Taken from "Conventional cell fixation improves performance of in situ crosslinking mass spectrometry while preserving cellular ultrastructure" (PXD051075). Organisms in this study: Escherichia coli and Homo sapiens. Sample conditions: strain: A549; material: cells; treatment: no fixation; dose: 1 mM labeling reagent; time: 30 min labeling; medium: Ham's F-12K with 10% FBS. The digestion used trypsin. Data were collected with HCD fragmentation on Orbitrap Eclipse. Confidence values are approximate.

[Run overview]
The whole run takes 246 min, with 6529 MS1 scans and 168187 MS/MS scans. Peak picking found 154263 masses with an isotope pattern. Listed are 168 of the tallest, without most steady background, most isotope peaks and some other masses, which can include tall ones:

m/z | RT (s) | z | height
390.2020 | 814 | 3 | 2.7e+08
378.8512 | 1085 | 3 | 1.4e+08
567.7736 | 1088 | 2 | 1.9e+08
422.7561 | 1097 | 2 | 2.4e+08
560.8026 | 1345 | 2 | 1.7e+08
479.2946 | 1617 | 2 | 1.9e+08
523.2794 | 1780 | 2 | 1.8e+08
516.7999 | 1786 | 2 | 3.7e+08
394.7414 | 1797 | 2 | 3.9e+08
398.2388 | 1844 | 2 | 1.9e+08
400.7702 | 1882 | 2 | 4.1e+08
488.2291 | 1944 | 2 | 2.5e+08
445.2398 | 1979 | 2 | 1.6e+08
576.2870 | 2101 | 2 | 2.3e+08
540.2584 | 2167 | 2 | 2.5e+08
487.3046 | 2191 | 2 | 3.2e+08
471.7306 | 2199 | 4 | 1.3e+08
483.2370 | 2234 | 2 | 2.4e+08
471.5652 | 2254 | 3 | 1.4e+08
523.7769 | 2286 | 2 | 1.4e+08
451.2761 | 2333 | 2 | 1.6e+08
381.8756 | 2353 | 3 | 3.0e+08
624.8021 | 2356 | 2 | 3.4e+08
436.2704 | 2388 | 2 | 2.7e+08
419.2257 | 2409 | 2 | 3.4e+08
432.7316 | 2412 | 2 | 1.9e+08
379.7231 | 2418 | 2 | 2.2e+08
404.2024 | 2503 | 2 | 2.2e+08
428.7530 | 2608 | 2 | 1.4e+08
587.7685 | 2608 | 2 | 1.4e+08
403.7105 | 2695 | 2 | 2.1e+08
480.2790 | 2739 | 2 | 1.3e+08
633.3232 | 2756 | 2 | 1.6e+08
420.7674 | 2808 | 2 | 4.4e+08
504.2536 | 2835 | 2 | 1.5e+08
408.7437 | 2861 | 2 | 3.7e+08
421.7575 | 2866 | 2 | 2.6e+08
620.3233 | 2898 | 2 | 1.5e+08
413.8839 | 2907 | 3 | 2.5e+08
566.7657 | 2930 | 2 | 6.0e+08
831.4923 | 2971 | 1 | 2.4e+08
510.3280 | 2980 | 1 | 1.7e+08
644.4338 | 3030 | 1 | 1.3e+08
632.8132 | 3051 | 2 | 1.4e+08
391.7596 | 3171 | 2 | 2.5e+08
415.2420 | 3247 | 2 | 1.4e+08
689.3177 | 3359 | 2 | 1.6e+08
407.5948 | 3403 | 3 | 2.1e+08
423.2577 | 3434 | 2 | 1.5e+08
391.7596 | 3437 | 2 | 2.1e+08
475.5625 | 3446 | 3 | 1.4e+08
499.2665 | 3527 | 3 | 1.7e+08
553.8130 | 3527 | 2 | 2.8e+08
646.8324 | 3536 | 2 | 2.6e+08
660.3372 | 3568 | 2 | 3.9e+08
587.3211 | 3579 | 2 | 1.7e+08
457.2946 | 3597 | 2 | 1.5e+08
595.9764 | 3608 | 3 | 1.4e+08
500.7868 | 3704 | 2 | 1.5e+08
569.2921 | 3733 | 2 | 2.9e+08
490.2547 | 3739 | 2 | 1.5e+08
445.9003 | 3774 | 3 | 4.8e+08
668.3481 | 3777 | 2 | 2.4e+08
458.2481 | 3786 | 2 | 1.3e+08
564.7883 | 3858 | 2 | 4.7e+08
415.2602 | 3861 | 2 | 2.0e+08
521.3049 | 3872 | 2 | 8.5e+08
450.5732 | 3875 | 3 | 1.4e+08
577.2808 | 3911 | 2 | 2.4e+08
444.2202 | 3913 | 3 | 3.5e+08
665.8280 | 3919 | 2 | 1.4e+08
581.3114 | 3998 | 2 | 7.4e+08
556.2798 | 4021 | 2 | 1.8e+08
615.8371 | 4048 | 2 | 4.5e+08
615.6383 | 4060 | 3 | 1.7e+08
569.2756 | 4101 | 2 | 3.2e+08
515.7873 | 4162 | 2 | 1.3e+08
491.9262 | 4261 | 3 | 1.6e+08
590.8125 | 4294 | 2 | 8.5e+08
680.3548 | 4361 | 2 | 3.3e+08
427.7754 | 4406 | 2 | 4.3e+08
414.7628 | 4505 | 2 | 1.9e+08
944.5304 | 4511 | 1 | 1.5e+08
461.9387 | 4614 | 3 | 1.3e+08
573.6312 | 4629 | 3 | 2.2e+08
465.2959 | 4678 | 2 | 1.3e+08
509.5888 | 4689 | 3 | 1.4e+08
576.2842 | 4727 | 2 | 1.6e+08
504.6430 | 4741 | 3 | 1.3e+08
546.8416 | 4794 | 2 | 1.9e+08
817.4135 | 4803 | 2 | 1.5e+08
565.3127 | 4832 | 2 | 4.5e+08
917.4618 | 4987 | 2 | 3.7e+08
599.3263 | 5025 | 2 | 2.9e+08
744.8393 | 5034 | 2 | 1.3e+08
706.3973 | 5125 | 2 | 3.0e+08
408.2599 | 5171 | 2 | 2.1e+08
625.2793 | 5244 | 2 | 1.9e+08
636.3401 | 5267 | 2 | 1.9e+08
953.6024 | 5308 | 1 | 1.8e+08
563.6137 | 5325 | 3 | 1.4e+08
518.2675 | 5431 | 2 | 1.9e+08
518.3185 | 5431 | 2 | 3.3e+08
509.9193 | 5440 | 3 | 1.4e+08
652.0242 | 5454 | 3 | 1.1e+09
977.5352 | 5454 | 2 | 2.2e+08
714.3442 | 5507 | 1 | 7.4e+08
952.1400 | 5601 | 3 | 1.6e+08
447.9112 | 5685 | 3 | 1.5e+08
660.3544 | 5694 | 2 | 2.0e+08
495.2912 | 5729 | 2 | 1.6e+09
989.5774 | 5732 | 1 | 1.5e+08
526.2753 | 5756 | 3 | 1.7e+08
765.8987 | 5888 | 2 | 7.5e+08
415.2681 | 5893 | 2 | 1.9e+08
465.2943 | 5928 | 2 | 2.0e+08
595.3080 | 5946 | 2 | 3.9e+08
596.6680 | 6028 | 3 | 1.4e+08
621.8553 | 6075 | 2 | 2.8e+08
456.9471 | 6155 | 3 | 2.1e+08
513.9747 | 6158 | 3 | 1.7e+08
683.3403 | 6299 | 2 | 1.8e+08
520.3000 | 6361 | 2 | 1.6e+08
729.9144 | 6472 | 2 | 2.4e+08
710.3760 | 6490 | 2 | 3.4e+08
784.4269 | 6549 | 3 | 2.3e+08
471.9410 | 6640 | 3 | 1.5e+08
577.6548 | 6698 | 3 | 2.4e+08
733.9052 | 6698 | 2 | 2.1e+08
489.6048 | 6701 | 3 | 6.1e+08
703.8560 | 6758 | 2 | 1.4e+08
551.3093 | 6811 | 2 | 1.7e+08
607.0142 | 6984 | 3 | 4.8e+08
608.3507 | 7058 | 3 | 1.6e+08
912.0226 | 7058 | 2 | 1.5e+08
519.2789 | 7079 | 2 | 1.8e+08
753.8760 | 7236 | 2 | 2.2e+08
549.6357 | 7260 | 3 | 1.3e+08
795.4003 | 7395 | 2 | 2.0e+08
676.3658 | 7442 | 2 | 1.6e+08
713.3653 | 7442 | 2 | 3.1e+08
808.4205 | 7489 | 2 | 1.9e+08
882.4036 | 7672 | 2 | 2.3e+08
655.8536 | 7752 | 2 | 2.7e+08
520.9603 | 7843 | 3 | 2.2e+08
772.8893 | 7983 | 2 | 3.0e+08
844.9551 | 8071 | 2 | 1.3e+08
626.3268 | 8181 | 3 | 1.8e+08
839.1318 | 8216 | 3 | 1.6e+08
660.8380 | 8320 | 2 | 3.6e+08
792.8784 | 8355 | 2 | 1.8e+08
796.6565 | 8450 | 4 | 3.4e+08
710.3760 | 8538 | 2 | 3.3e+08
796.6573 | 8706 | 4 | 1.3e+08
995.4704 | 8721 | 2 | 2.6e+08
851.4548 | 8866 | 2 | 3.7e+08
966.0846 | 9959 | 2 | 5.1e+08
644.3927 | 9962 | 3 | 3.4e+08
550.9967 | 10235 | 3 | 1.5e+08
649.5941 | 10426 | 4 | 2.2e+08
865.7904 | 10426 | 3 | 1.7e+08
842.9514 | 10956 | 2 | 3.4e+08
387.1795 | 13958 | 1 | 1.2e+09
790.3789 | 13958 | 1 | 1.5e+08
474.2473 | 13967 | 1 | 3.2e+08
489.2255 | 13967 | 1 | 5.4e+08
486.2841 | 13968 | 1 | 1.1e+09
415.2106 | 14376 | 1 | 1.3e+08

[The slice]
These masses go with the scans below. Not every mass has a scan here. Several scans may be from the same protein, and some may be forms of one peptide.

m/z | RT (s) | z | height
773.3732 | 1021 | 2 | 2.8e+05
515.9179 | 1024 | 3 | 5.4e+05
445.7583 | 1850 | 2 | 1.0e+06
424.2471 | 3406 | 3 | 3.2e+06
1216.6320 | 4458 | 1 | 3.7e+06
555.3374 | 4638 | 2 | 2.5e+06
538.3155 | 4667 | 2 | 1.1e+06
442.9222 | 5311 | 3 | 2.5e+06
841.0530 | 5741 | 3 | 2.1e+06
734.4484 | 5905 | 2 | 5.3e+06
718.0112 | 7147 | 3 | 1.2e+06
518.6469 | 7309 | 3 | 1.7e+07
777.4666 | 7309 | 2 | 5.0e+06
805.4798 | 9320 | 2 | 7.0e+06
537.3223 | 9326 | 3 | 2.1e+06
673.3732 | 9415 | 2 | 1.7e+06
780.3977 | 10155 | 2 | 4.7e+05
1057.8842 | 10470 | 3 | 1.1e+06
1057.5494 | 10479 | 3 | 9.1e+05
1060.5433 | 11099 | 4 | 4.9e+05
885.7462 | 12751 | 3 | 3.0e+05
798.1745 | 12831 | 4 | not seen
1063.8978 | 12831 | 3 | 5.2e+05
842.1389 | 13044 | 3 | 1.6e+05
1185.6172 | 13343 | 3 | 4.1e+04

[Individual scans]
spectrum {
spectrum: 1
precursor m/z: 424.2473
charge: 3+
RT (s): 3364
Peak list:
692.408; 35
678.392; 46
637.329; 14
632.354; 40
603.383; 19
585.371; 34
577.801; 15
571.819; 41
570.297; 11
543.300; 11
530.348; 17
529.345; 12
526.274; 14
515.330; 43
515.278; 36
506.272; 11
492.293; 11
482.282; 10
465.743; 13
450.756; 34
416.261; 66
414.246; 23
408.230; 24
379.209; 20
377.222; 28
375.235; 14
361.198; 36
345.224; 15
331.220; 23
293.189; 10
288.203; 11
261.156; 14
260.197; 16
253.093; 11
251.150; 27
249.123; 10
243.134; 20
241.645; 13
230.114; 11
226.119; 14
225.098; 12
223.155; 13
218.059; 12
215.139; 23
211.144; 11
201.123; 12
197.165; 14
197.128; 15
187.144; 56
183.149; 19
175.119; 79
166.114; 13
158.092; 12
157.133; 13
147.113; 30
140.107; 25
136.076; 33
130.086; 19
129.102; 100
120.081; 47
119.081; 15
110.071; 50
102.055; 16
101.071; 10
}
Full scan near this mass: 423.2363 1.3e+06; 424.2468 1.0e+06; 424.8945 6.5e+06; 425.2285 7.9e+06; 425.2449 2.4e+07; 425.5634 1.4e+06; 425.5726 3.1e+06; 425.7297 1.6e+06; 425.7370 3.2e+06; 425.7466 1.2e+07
Labelled peaks: 175.12: y1; 331.22: y2; 166.11: y2(2+); 543.30: y4; 377.22: y6(2+); 450.76: y7(2+); 515.28: y8(2+); 571.82: y9(2+); 158.09: y1-NH3; 526.27: y4-NH3; 506.27: y8-H2O(2+); 102.06: Imm-E; 120.08: Imm-F
Candidates:
#1 KIEFPLPDRR [99%]
Protein: 26S proteasome regulatory subunit 6B (PSMC4, P43686)

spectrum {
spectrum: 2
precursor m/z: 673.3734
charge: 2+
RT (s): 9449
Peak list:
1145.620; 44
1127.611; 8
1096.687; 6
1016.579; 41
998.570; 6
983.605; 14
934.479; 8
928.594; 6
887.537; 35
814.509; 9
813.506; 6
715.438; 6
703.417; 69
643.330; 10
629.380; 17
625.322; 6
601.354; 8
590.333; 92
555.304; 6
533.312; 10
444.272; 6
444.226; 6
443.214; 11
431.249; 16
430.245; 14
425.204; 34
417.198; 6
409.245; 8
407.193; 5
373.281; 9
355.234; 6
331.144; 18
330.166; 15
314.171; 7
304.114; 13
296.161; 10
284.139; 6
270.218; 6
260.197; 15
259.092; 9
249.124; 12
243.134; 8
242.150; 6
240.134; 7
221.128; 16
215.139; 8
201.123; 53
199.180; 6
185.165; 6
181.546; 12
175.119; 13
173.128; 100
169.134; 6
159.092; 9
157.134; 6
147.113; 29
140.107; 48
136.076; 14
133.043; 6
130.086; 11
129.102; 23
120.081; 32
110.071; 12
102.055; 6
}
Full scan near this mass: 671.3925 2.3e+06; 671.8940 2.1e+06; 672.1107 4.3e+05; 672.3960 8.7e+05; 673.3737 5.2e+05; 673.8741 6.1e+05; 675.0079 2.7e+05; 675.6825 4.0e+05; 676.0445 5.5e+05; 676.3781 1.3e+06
Labelled peaks: 147.11: y1; 260.20: y2; 373.28: y3; 533.31: y4; 590.33: y5; 703.42: y6; 887.54: y7; 444.27: y7(2+); 1016.58: y8; 1145.62: y9; 201.12: b2; 330.17: b3; 643.33: b5; 129.10: y1-H2O; 130.09: y1-NH3; 998.57: y8-H2O; 1127.61: y9-H2O; 625.32: b5-H2O; 173.13: a2; 215.14: int(LE-CO); 243.13: int(LE); 259.09: int(EE); 296.16: int(EK[+56.0262]-H2O); 314.17: int(EK[+56.0262]); 331.14: int(IGC[+57.0215]); 355.23: int(K[+56.0262]IG); 425.20: int(EEK[+56.0262]-H2O); 443.21: int(EEK[+56.0262]); 444.23: int(IGC[+57.0215]L); 102.06: Imm-E; 133.04: Imm-C(cam)
Candidates:
#1 SLEEK[+56.0262]IGC[+57.0215]LLK [90%]
Protein: Lupus La protein (SSB, P05455)

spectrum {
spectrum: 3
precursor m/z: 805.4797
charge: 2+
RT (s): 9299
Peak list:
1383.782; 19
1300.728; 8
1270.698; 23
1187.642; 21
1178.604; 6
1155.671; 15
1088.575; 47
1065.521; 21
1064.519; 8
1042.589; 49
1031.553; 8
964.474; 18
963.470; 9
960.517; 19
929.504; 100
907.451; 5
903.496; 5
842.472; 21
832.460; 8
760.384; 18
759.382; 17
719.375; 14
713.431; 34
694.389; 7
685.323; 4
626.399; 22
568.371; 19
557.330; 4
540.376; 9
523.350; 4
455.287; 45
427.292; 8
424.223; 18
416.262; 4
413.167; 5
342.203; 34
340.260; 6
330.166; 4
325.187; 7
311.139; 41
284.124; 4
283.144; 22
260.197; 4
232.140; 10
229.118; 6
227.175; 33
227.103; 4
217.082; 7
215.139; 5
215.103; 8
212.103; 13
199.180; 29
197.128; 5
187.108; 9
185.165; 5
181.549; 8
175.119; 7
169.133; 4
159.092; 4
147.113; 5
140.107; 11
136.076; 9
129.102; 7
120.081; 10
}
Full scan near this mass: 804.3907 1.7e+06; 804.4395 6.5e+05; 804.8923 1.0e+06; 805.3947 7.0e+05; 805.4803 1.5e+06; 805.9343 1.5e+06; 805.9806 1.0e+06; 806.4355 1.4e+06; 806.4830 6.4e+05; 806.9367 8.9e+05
Labelled peaks: 175.12: y1; 232.14: y2; 416.26: y3; 626.40: y5; 713.43: y6; 842.47: y7; 929.50: y8; 1042.59: y9; 1155.67: y10; 1270.70: y11; 1383.78: y12; 227.18: b2; 340.26: b3; 455.29: b4; 568.37: b5; 199.18: a2; 427.29: a4; 540.38: a5; 217.08: int(SE); 229.12: int(LD); 330.17: int(ISE); 342.20: int(ILD)
Candidates:
#1 IILDLISESPIK[+56.0262]GR [90%]
Protein: Heterogeneous nuclear ribonucleoprotein K (HNRNPK, P61978)

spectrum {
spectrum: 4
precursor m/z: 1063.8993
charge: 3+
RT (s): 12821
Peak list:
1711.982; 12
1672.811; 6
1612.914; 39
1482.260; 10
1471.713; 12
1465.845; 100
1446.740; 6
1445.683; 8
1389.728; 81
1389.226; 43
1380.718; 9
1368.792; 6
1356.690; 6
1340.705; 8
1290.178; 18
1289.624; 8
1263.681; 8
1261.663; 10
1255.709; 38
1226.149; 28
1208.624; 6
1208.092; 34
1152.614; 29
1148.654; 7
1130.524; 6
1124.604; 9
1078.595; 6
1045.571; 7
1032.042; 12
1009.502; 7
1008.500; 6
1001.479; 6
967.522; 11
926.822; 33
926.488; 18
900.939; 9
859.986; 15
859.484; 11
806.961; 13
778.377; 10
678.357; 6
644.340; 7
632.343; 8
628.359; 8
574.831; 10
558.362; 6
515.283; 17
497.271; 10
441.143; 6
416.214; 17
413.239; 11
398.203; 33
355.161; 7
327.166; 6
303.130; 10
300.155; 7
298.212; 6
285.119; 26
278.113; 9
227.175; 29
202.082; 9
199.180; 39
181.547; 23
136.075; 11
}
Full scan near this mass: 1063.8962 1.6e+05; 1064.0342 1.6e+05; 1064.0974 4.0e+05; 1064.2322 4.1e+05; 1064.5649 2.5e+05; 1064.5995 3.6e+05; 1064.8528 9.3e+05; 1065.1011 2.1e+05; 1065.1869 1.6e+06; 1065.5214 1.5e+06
Labelled peaks: 1148.65: y10; 574.83: y10(2+); 1263.68: y11; 632.34: y11(2+); 859.48: y15(2+); 967.52: y17(2+); 1032.04: y18(2+); 1152.61: y20(2+); 1226.15: y21(2+); 1261.66: y22(2+); 1290.18: y23(2+); 1340.71: y24(2+); 1389.23: y25(2+); 1446.74: y26(2+); 1482.26: y27(2+); 227.18: b2; 298.21: b3; 413.24: b4; 1380.72: y25-NH3(2+); 199.18: a2; 300.16: int(LAD); 327.17: int(PTGA); 859.99: y15(2+) M+1; 1389.73: y25(2+) M+1
Candidates:
#1 LLADPTGAFGK[+56.0262]ETDLLLDDSLVSIFGNRR [40%]
#2 anything else [60%]
Protein: Peroxiredoxin-5, mitochondrial (PRDX5, P30044), if the peptide is right

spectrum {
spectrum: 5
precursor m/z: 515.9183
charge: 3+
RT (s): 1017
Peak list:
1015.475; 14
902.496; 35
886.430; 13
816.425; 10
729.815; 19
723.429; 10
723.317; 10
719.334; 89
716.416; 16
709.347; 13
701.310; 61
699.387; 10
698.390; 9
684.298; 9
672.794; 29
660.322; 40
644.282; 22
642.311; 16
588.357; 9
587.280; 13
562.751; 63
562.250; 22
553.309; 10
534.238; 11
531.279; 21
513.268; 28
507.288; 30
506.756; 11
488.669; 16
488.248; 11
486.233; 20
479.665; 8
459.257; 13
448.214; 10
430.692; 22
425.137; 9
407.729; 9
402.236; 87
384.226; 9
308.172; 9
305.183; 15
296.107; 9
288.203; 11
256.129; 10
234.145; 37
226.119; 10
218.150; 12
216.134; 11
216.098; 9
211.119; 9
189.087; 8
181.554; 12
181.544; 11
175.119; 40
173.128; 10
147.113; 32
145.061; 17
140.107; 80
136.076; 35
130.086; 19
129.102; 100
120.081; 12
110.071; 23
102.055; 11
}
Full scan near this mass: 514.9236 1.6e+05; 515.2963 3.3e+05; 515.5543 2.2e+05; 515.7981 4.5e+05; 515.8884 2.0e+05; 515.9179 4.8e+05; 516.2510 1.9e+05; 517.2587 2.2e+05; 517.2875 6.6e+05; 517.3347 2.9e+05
Labelled peaks: 147.11: y1; 234.15: y2; 305.18: y3; 402.24: y4; 531.28: y5; 660.32: y6; 486.23: b4; 587.28: b5; 886.43: b7; 1015.48: b8; 129.10: y1-H2O; 130.09: y1-NH3; 216.13: y2-H2O; 384.23: y4-H2O; 513.27: y5-H2O; 642.31: y6-H2O; 211.12: b2-NH3; 684.30: b6-H2O; 256.13: int(PAS); 102.06: Imm-E
Candidates:
#1 AREETDK[+56.0262]EEPASK [90%]
Protein: Lupus La protein (SSB, P05455)

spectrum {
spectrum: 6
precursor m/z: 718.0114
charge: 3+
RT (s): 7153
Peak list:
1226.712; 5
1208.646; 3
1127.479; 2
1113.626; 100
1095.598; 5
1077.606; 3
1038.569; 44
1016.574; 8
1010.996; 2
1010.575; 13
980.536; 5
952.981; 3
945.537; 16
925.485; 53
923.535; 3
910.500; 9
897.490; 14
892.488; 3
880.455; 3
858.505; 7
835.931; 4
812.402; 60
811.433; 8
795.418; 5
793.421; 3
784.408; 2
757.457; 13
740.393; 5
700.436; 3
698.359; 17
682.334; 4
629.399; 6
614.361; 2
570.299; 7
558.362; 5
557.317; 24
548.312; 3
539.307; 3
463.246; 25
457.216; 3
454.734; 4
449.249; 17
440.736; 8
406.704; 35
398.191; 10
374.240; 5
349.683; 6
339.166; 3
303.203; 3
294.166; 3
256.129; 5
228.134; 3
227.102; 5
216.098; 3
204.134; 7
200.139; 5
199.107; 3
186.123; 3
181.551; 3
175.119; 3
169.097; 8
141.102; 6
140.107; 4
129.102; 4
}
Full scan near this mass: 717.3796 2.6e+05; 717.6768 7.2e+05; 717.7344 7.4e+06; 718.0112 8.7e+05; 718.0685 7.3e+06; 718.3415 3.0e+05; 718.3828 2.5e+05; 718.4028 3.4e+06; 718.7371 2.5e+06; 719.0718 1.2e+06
Labelled peaks: none made
Candidates: not identified

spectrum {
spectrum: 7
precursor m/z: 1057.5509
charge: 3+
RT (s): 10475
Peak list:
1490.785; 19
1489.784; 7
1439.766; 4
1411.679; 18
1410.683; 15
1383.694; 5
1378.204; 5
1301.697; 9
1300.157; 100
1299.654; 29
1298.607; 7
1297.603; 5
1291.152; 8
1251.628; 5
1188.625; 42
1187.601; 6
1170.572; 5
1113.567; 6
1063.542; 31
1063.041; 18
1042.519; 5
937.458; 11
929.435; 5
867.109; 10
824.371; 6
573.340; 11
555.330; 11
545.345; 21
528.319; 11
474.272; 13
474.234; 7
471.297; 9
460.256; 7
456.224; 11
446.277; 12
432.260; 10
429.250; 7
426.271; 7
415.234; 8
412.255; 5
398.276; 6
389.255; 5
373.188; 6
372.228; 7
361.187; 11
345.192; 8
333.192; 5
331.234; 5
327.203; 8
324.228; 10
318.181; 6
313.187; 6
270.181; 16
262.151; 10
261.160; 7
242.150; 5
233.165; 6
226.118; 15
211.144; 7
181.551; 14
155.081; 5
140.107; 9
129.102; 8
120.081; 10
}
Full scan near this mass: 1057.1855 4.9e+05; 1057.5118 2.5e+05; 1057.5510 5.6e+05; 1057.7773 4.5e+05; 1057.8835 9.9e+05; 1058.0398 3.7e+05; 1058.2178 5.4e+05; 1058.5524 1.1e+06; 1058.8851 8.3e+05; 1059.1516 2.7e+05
Labelled peaks: 331.23: y3; 1188.63: y11; 1063.04: y19(2+); 1113.57: y20(2+); 1299.65: y24(2+); 270.18: b3; 474.27: b5; 573.34: b6; 1291.15: y24-NH3(2+); 555.33: b6-H2O; 129.10: a2; 446.28: a5; 545.35: a6; 226.12: int(PGA); 318.18: int(LFG); 373.19: int(PGAF); 415.23: int(LPGF); 474.23: int(PGAFT); 120.08: Imm-F; 1063.54: y19(2+) M+1
Candidates:
#1 GVLFGVPGAFTPGC[+57.0215]SK[+56.0262]THLPGFVEQAEALK [35%]
#2 anything else [65%]
Protein: Peroxiredoxin-5, mitochondrial (PRDX5, P30044), if the peptide is right

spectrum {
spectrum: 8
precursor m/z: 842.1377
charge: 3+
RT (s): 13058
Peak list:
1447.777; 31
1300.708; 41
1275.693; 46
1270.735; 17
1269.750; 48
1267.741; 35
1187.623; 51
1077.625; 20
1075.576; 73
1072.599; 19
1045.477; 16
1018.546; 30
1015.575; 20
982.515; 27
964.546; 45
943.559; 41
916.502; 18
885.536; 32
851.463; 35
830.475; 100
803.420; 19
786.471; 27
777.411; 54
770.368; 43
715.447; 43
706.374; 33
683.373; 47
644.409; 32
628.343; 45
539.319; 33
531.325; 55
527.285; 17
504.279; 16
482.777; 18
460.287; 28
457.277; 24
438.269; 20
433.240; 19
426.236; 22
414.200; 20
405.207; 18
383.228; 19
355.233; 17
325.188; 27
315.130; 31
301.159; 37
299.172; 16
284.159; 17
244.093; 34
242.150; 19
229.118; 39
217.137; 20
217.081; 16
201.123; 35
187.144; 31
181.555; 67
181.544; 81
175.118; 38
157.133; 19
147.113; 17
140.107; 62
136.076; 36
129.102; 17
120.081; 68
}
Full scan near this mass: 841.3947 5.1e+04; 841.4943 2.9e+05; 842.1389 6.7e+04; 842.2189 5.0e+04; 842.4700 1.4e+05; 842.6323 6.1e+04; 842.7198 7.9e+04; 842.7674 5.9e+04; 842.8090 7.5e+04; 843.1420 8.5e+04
Labelled peaks: 175.12: y1; 460.29: y3; 531.33: y4; 644.41: y5; 715.45: y6; 830.48: y7; 943.56: y8; 1072.60: y9; 1187.62: y10; 1300.71: y11; 1447.78: y12; 683.37: b6; 851.46: b8; 426.24: b8(2+); 964.55: b9; 482.78: b9(2+); 1077.63: b10; 539.32: b10(2+); 157.13: a2; 315.13: int(ENA); 120.08: Imm-F
Candidates:
#1 LAK[+56.0262]ENAPAIIFIDEIDAIATK[+56.0262]R [45%]
#2 anything else [55%]
Protein: 26S proteasome regulatory subunit 6B (PSMC4, P43686), if the peptide is right

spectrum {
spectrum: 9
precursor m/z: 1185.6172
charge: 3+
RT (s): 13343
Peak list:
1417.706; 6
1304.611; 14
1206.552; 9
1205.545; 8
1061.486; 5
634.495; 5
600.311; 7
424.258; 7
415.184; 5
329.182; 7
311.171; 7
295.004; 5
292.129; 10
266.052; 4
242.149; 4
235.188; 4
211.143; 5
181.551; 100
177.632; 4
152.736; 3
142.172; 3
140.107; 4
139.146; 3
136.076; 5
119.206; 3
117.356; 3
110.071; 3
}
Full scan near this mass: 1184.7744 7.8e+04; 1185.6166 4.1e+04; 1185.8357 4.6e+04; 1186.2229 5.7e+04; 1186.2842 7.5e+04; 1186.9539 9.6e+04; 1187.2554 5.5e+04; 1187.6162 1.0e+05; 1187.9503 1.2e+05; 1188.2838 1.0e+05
Labelled peaks: 600.31: y4; 1061.49: y9; 1205.55: y11; 1304.61: y12; 1417.71: y13; 242.15: b2; 329.18: b3; 311.17: b3-H2O; 424.26: b4-H2O; 415.18: int(EAVD); 136.08: Imm-Y; 1206.55: y11 M+1
Candidates:
#1 IQSIPLVIGQFLEAVDQNTAIVGSTTGSN[+0.9840]YYVR [55%]
#2 anything else [45%]
Protein: 26S proteasome regulatory subunit 6B (PSMC4, P43686), if the peptide is right

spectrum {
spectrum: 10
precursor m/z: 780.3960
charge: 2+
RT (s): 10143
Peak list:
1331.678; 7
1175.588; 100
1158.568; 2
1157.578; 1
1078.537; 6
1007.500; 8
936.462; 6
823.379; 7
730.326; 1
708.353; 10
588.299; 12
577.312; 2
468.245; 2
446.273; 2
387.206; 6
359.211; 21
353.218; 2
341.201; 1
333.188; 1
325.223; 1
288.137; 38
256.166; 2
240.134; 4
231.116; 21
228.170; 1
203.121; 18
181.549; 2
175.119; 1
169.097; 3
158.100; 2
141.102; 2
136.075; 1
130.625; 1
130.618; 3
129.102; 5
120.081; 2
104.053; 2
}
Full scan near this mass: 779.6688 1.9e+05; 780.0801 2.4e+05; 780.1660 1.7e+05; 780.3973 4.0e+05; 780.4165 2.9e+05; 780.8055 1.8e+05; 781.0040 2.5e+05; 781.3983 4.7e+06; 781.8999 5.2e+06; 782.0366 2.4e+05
Labelled peaks: none made
Candidates: no confident match

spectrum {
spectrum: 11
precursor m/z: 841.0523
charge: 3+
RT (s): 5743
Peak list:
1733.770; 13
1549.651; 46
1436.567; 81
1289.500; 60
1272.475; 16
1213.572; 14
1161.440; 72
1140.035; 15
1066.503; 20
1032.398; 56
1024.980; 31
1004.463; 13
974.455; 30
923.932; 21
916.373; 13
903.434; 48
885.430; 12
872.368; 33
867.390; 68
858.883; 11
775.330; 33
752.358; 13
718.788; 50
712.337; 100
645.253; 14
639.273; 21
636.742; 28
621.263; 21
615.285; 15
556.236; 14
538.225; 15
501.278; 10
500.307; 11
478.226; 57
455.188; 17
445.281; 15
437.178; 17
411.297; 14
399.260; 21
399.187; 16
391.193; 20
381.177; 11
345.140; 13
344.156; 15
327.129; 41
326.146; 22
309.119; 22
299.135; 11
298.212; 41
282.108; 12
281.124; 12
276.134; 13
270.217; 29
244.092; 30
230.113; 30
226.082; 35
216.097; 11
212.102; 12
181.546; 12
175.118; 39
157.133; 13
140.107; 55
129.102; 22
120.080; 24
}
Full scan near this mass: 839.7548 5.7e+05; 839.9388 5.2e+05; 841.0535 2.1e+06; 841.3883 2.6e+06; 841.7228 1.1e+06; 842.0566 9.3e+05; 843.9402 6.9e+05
Labelled peaks: 175.12: y1; 391.19: y3; 478.23: y4; 615.29: y5; 712.34: y6; 872.37: y7; 1032.40: y8; 1161.44: y9; 1289.50: y10; 645.25: y10(2+); 1436.57: y11; 718.79: y11(2+); 1549.65: y12; 775.33: y12(2+); 1733.77: y13; 867.39: y13(2+); 923.93: y14(2+); 974.46: y15(2+); 1024.98: y16(2+); 244.09: b2; 345.14: b3; 1272.48: y10-NH3; 636.74: y10-NH3(2+); 858.88: y13-NH3(2+); 226.08: b2-H2O; 327.13: b3-H2O; 455.19: b4-H2O; 556.24: b5-H2O; 216.10: a2; 212.10: int(TQ-H2O); 230.11: int(TQ); 270.22: int(IK[+56.0262]-CO); 276.13: int(FQ); 298.21: int(IK[+56.0262]); 326.15: int(HST); 344.16: int(NTQ); 399.26: int(TIK[+56.0262]); 411.30: int(IK[+56.0262]L); 445.28: int(K[+56.0262]LF); 500.31: int(TTIK[+56.0262]); 538.23: int(PHSTD); 120.08: Imm-F
Candidates:
#1 ENTQTTIK[+56.0262]LFQEC[+57.0215]C[+57.0215]PHSTDR [90%]
Protein: Heterogeneous nuclear ribonucleoprotein K (HNRNPK, P61978)

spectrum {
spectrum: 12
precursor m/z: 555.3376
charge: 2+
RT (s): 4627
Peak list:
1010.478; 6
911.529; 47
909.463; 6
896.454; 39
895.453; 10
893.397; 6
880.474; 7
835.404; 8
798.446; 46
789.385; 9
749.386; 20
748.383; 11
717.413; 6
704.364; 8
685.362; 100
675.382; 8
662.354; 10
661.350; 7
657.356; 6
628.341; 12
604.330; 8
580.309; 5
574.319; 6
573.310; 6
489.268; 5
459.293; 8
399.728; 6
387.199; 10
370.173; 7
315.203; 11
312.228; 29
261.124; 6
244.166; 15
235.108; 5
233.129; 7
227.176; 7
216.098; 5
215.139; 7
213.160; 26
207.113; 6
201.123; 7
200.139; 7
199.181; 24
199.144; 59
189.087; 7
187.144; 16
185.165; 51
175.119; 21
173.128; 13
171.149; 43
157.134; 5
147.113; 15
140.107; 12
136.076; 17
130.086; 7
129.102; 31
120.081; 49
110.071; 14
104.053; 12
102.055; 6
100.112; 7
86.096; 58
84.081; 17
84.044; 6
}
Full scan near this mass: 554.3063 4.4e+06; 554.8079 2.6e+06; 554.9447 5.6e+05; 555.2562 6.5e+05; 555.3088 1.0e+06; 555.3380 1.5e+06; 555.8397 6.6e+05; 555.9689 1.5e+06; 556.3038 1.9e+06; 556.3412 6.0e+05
Labelled peaks: 175.12: y1; 387.20: y3; 628.34: y5; 685.36: y6; 798.45: y7; 399.73: y7(2+); 911.53: y8; 199.14: b2; 312.23: b3; 370.17: y3-NH3; 171.15: a2; 185.17: int(VL-CO); 199.18: int(LI-CO); 213.16: int(VL); 227.18: int(LI); 86.10: Imm-L/I
Candidates:
#1 VVLIGGK[+56.0262]PDR [90%]
Protein: Heterogeneous nuclear ribonucleoprotein K (HNRNPK, P61978)

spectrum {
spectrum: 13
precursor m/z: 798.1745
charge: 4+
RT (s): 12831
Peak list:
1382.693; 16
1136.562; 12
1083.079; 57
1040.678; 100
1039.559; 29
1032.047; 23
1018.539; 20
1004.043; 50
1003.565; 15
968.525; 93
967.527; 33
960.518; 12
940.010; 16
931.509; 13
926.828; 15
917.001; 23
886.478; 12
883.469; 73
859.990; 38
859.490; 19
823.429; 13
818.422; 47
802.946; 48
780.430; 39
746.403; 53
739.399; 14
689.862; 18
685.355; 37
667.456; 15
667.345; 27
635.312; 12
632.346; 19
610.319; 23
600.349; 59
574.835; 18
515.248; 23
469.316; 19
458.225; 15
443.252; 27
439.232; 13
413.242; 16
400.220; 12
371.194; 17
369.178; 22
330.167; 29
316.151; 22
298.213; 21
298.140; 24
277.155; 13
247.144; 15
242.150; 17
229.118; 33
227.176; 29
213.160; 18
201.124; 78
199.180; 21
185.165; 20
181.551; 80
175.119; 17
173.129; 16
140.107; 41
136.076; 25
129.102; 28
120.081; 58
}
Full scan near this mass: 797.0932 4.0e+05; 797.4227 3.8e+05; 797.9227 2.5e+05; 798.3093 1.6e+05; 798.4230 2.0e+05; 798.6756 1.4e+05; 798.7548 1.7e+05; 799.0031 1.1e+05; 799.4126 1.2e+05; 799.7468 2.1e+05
Labelled peaks: 175.12: y1; 574.84: y10(2+); 632.35: y11(2+); 689.86: y12(2+); 746.40: y13(2+); 802.95: y14(2+); 859.49: y15(2+); 917.00: y16(2+); 967.53: y17(2+); 1032.05: y18(2+); 227.18: b2; 298.21: b3; 413.24: b4; 739.40: b8; 886.48: b9; 931.51: y8-NH3; 199.18: a2; 298.14: int(DSL-H2O); 316.15: int(DSL); 330.17: int(TDL); 371.19: int(GK[+56.0262]E); 443.25: int(TDLL); 120.08: Imm-F; 859.99: y15(2+) M+1
Candidates:
#1 LLADPTGAFGK[+56.0262]ETDLLLDDSLVSIFGNRR [85%]
#2 anything else [15%]
Protein: Peroxiredoxin-5, mitochondrial (PRDX5, P30044)

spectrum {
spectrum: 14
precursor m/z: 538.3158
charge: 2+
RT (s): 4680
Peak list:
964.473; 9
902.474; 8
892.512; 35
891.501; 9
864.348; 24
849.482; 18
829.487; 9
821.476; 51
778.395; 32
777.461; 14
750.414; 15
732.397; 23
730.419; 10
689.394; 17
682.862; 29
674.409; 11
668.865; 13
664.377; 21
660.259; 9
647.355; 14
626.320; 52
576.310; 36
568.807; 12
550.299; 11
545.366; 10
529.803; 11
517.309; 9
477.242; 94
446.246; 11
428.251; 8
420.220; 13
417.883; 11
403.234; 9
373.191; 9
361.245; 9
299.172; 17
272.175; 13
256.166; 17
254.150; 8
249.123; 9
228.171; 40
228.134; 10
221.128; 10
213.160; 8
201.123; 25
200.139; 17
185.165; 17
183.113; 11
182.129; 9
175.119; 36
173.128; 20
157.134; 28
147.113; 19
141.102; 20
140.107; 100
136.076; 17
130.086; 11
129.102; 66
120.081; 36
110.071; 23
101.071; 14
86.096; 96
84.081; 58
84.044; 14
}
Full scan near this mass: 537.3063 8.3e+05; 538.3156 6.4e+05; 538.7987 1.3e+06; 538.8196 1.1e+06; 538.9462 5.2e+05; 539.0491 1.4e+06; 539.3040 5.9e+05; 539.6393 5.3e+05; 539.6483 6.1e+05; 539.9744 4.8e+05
Labelled peaks: 175.12: y1; 517.31: y4; 664.38: y5; 777.46: y6; 891.50: y7; 299.17: b2; 647.36: y5-NH3; 157.13: a1; 529.80: precursor-NH3(2+); 86.10: Imm-L/I; 120.08: Imm-F
Candidates:
#1 K[+56.0262]NIFTGK[+56.0262]R [70%]
#2 anything else [30%]
Protein: Small ribosomal subunit protein mS31 (MRPS31, Q92665), if the peptide is right

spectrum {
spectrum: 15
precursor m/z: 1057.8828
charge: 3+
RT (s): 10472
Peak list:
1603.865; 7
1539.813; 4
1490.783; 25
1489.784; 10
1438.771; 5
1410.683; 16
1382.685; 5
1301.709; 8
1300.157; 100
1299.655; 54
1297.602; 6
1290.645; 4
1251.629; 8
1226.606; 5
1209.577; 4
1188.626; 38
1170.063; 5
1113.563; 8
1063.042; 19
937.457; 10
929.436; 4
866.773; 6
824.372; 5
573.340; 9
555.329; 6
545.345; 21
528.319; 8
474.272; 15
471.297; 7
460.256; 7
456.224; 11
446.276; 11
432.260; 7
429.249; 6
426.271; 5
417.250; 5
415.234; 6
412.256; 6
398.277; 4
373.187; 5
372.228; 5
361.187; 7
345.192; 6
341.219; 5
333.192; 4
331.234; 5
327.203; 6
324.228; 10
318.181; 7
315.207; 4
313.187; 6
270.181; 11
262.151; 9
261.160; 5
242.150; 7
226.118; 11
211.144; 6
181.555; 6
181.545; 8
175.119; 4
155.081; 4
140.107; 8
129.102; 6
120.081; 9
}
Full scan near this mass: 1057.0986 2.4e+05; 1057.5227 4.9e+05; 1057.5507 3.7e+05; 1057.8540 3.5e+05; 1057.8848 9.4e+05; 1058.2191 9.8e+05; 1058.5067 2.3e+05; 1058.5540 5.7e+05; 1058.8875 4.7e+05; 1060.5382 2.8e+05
Labelled peaks: 331.23: y3; 1188.63: y11; 1301.71: y12; 1438.77: y13; 1539.81: y14; 1063.04: y19(2+); 1113.56: y20(2+); 1299.66: y24(2+); 270.18: b3; 417.25: b4; 474.27: b5; 573.34: b6; 1290.65: y24-H2O(2+); 555.33: b6-H2O; 129.10: a2; 446.28: a5; 545.35: a6; 226.12: int(PGA); 318.18: int(LFG); 373.19: int(PGAF); 415.23: int(LPGF); 120.08: Imm-F; 1300.16: y24(2+) M+1
Candidates:
#1 GVLFGVPGAFTPGC[+57.0215]SK[+56.0262]THLPGFVEQAEALK picked at isotope +1 [40%]
#2 anything else [60%]
Protein: Peroxiredoxin-5, mitochondrial (PRDX5, P30044), if the peptide is right

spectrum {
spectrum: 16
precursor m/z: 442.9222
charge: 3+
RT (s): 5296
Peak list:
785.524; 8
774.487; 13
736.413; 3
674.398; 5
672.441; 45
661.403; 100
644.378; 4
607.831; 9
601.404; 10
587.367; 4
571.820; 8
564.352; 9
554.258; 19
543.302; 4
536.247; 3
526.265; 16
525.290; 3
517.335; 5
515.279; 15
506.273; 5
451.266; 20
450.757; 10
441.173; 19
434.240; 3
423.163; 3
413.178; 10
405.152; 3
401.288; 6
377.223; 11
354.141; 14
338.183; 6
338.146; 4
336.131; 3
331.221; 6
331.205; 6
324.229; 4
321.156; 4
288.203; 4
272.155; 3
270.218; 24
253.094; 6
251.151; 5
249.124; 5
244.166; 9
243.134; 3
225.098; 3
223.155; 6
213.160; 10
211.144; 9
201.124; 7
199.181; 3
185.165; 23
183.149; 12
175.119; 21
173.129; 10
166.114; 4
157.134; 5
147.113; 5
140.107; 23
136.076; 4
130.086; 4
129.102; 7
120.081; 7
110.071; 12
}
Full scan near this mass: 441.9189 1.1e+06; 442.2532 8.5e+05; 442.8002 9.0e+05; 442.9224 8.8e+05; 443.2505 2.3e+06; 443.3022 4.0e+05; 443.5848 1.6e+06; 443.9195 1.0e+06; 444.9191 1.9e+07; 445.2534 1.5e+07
Relative to scan 1, this peptide measures about 56.02 Da heavier. Recurring here: that scan's y1, y2, y2(2+), y4, y6(2+), y7(2+), y8(2+) and y9(2+).
Labelled peaks: 175.12: y1; 331.22: y2; 166.11: y2(2+); 543.30: y4; 272.16: y4(2+); 377.22: y6(2+); 450.76: y7(2+); 515.28: y8(2+); 571.82: y9(2+); 525.29: y4-H2O; 736.41: y6-NH3; 506.27: y8-H2O(2+); 157.13: a1; 270.22: a2; 120.08: Imm-F
Candidates:
#1 K[+56.0262]IEFPLPDRR [90%]
Protein: 26S proteasome regulatory subunit 6B (PSMC4, P43686)

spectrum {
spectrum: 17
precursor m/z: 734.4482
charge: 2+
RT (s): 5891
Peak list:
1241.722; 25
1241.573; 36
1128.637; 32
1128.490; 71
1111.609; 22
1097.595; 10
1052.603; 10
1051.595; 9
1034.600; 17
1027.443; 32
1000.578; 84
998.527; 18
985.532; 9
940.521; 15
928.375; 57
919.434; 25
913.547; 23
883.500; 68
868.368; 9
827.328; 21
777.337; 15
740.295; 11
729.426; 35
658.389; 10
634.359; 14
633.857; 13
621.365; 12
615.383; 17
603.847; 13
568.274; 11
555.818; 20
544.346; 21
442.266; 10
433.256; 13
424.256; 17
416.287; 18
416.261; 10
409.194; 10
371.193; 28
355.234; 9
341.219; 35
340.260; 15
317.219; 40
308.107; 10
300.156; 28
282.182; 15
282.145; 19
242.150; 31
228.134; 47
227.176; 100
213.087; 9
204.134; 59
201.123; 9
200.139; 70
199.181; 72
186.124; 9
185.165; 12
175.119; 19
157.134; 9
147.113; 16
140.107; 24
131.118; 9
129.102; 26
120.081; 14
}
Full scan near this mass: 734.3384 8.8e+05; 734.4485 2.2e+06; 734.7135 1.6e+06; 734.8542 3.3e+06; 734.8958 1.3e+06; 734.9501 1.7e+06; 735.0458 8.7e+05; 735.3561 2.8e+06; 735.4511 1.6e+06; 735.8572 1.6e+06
Labelled peaks: 147.11: y1; 204.13: y2; 317.22: y3; 416.29: y4; 544.35: y6; 615.38: y7; 729.43: y8; 913.55: y9; 1000.58: y10; 1128.64: y11; 1241.72: y12; 621.37: y12(2+); 227.18: b2; 340.26: b3; 1052.60: b10; 129.10: y1-H2O; 186.12: y2-H2O; 1111.61: y11-NH3; 555.82: y11-H2O(2+); 1034.60: b10-H2O; 199.18: a2; 228.13: int(GAV); 242.15: int(LQ); 341.22: int(GAVI); 355.23: int(LLQ); 442.27: int(LLQS)
Candidates:
#1 ILLQSK[+56.0262]NAGAVIGK [90%]
Protein: Heterogeneous nuclear ribonucleoprotein K (HNRNPK, P61978)

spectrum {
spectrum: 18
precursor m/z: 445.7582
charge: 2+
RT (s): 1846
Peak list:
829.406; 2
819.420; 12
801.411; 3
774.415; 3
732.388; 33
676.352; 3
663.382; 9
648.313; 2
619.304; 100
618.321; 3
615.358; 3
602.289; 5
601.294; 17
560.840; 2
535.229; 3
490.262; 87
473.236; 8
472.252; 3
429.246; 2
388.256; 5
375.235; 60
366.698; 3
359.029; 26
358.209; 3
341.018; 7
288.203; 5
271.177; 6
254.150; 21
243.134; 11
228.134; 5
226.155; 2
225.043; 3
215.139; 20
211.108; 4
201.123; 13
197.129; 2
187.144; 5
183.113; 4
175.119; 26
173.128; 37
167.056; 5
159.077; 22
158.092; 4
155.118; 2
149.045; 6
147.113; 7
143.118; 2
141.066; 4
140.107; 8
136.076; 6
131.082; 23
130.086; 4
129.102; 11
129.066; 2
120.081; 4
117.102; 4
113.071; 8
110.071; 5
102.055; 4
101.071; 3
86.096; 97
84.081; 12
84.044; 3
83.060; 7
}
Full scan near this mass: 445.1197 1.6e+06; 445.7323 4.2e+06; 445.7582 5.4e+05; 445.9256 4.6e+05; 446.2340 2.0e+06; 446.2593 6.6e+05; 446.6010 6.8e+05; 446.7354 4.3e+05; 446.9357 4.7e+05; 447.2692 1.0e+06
Labelled peaks: none made
Candidates: unassigned

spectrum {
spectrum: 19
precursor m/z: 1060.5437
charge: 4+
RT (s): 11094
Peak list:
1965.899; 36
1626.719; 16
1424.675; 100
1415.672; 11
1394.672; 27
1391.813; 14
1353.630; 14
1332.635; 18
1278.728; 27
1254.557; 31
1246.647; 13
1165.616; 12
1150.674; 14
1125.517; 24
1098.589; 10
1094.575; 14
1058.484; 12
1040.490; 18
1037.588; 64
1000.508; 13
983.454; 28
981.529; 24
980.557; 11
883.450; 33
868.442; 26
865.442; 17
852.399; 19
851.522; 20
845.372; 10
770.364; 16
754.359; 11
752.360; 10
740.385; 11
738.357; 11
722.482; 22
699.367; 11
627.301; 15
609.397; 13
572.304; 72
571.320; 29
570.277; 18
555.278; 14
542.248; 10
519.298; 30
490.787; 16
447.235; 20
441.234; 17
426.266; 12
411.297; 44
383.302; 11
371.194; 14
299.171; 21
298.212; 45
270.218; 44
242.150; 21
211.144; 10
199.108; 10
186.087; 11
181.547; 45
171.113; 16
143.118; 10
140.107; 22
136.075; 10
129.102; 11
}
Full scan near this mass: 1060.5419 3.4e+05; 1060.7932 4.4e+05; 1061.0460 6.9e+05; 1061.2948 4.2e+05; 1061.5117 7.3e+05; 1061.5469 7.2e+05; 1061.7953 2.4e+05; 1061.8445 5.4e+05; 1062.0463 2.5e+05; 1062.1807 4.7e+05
Labelled peaks: 447.24: y3; 738.36: y5; 852.40: y6; 1125.52: y8; 1254.56: y9; 1353.63: y10; 1424.68: y11; 1626.72: y13; 1965.90: y16; 983.45: y16(2+); 1332.64: y23(2+); 298.21: b2; 411.30: b3; 609.40: b5; 722.48: b6; 851.52: b7; 426.27: b7(2+); 490.79: b8(2+); 1037.59: b9; 519.30: b9(2+); 1150.67: b10; 1278.73: b11; 1391.81: b12; 129.10: y1-H2O; 1415.67: y25-H2O(2+); 270.22: a2; 383.30: a3; 143.12: int(GL-CO); 171.11: int(GL); 199.11: int(PT); 211.14: int(IP); 242.15: int(LQ); 299.17: int(GLQ); 371.19: int(PTAT); 441.23: int(PTLE); 542.25: int(PLESD); 555.28: int(PSPTAT); 570.28: int(PTLEE); 627.30: int(PTLEEG); 136.08: Imm-Y
Candidates:
#1 [+56.0262]-KIIPTLEEGLQLPSPTATSQLPLESDAVEC[+57.0215]LNYQHYK [45%]
#2 K[+56.0262]IIPTLEEGLQLPSPTATSQLPLESDAVEC[+57.0215]LNYQHYK [40%]
#3 anything else [15%]
Protein: Heterogeneous nuclear ribonucleoprotein K (HNRNPK, P61978), if the peptide is right

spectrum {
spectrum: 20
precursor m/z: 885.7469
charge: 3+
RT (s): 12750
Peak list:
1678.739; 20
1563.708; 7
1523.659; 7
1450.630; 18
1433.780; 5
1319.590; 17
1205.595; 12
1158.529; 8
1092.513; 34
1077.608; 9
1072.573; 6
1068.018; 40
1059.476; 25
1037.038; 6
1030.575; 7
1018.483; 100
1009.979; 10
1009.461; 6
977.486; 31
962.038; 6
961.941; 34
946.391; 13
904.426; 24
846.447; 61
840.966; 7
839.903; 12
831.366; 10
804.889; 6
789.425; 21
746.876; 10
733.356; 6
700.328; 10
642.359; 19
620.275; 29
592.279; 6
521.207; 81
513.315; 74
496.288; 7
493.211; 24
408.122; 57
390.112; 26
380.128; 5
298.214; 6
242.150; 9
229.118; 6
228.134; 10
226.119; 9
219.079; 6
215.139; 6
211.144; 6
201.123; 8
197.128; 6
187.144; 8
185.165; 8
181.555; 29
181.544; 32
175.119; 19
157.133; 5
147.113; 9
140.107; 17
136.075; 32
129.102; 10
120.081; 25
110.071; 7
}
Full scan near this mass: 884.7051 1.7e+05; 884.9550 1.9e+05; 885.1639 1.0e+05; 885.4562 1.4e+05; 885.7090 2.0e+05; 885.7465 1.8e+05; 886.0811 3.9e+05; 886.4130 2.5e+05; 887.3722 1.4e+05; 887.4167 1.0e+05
Labelled peaks: 175.12: y1; 513.32: y4; 642.36: y5; 789.43: y6; 846.45: y7; 977.49: y8; 1092.51: y9; 1205.60: y10; 746.88: y12(2+); 839.90: y14(2+); 904.43: y15(2+); 961.94: y16(2+); 1018.48: y17(2+); 1068.02: y18(2+); 408.12: b3; 521.21: b4; 620.28: b5; 733.36: b6; 1319.59: b11; 1450.63: b12; 1563.71: b13; 1678.74: b14; 496.29: y4-NH3; 390.11: b3-H2O; 831.37: b14-NH3(2+); 380.13: a3; 493.21: a4; 592.28: a5; 201.12: int(LD-CO); 226.12: int(PQ); 229.12: int(LD); 242.15: int(QI); 120.08: Imm-F; 136.08: Imm-Y
Candidates:
#1 C[+39.9949]TYLVLDEADRMLDMGFEPQIR [70%]
#2 anything else [30%]
Protein: Probable ATP-dependent RNA helicase DDX17 (DDX17, Q92841), if the peptide is right

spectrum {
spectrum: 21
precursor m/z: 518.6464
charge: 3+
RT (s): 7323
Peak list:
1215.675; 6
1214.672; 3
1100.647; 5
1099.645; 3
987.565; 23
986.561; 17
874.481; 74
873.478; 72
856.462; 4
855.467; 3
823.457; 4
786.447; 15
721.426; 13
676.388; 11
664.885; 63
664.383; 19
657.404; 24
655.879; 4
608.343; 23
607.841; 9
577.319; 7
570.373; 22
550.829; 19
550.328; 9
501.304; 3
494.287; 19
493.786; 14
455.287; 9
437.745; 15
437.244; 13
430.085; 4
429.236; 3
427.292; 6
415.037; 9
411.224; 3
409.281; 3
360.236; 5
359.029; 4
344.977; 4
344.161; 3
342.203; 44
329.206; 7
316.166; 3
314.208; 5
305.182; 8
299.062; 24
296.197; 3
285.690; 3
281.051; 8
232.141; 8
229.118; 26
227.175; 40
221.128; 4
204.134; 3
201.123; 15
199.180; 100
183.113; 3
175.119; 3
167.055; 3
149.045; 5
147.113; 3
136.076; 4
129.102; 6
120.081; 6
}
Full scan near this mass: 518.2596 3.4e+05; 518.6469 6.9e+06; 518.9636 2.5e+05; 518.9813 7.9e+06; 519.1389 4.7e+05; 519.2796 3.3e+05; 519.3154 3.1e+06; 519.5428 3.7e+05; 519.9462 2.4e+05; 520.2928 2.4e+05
Relative to scan 3, this peptide measures about 56.03 Da lighter. Shared peaks include that scan's b2, b4, y1 and y2. Moved by the same mass: scan 3's y3 to 360.24, y5 to 570.37, y6 to 657.40, y7 to 786.45, y8 to 873.48.
Labelled peaks: 175.12: y1; 232.14: y2; 360.24: y3; 570.37: y5; 285.69: y5(2+); 657.40: y6; 329.21: y6(2+); 786.45: y7; 873.48: y8; 437.24: y8(2+); 986.56: y9; 493.79: y9(2+); 1099.65: y10; 550.33: y10(2+); 1214.67: y11; 607.84: y11(2+); 664.38: y12(2+); 227.18: b2; 455.29: b4; 855.47: y8-H2O; 199.18: a2; 427.29: a4; 183.11: int(IS-H2O); 201.12: int(IS); 229.12: int(LD); 296.20: int(LIS-H2O); 314.21: int(LIS); 342.20: int(ILD); 429.24: int(DLIS); 437.75: y8(2+) M+1; 874.48: y8 M+1
Candidates:
#1 IILDLISESPIKGR [99%]
Protein: Heterogeneous nuclear ribonucleoprotein K (HNRNPK, P61978)

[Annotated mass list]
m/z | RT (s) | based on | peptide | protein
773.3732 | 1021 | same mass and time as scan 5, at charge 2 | AREETDK[+56.0262]EEPASK | SSB
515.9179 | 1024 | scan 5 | AREETDK[+56.0262]EEPASK | SSB
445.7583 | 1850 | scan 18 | not assigned | -
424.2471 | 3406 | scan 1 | KIEFPLPDRR | PSMC4
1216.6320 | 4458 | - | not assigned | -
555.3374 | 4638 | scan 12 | VVLIGGK[+56.0262]PDR | HNRNPK
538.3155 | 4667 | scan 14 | K[+56.0262]NIFTGK[+56.0262]R (uncertain) | MRPS31, if the peptide is right
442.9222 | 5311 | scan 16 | K[+56.0262]IEFPLPDRR | PSMC4
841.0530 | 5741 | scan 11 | ENTQTTIK[+56.0262]LFQEC[+57.0215]C[+57.0215]PHSTDR | HNRNPK
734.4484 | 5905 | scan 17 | ILLQSK[+56.0262]NAGAVIGK | HNRNPK
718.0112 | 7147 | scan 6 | not assigned | -
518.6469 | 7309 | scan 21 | IILDLISESPIKGR | HNRNPK
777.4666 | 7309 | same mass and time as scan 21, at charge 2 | IILDLISESPIKGR | HNRNPK
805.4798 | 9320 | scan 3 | IILDLISESPIK[+56.0262]GR | HNRNPK
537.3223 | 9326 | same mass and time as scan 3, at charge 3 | IILDLISESPIK[+56.0262]GR | HNRNPK
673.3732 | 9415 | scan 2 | SLEEK[+56.0262]IGC[+57.0215]LLK | SSB
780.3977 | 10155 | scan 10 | not assigned | -
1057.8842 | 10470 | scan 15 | GVLFGVPGAFTPGC[+57.0215]SK[+56.0262]THLPGFVEQAEALK picked at isotope +1 (only a guess) | PRDX5, if the peptide is right
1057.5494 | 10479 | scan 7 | GVLFGVPGAFTPGC[+57.0215]SK[+56.0262]THLPGFVEQAEALK (only a guess) | PRDX5, if the peptide is right
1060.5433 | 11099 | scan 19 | [+56.0262]-KIIPTLEEGLQLPSPTATSQLPLESDAVEC[+57.0215]LNYQHYK (only a guess) | HNRNPK, if the peptide is right
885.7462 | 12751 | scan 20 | C[+39.9949]TYLVLDEADRMLDMGFEPQIR (uncertain) | DDX17, if the peptide is right
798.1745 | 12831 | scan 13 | LLADPTGAFGK[+56.0262]ETDLLLDDSLVSIFGNRR | PRDX5
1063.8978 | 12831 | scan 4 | LLADPTGAFGK[+56.0262]ETDLLLDDSLVSIFGNRR (only a guess) | PRDX5, if the peptide is right
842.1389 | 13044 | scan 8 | LAK[+56.0262]ENAPAIIFIDEIDAIATK[+56.0262]R (only a guess) | PSMC4, if the peptide is right
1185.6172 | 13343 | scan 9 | IQSIPLVIGQFLEAVDQNTAIVGSTTGSN[+0.9840]YYVR (uncertain) | PSMC4, if the peptide is right

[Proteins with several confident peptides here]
- Scans 2 and 5: 2 peptides of Lupus La protein (SSB, P05455). These scans cover residues 225-235 and 385-397 of its 408 residues.
- Scans 3, 11, 12, 17 and 21: 4 peptides of Heterogeneous nuclear ribonucleoprotein K (HNRNPK, P61978). These scans cover residues 47-60, 172-201 and 208-221 of its 463 residues. Scan 19 may belong here too.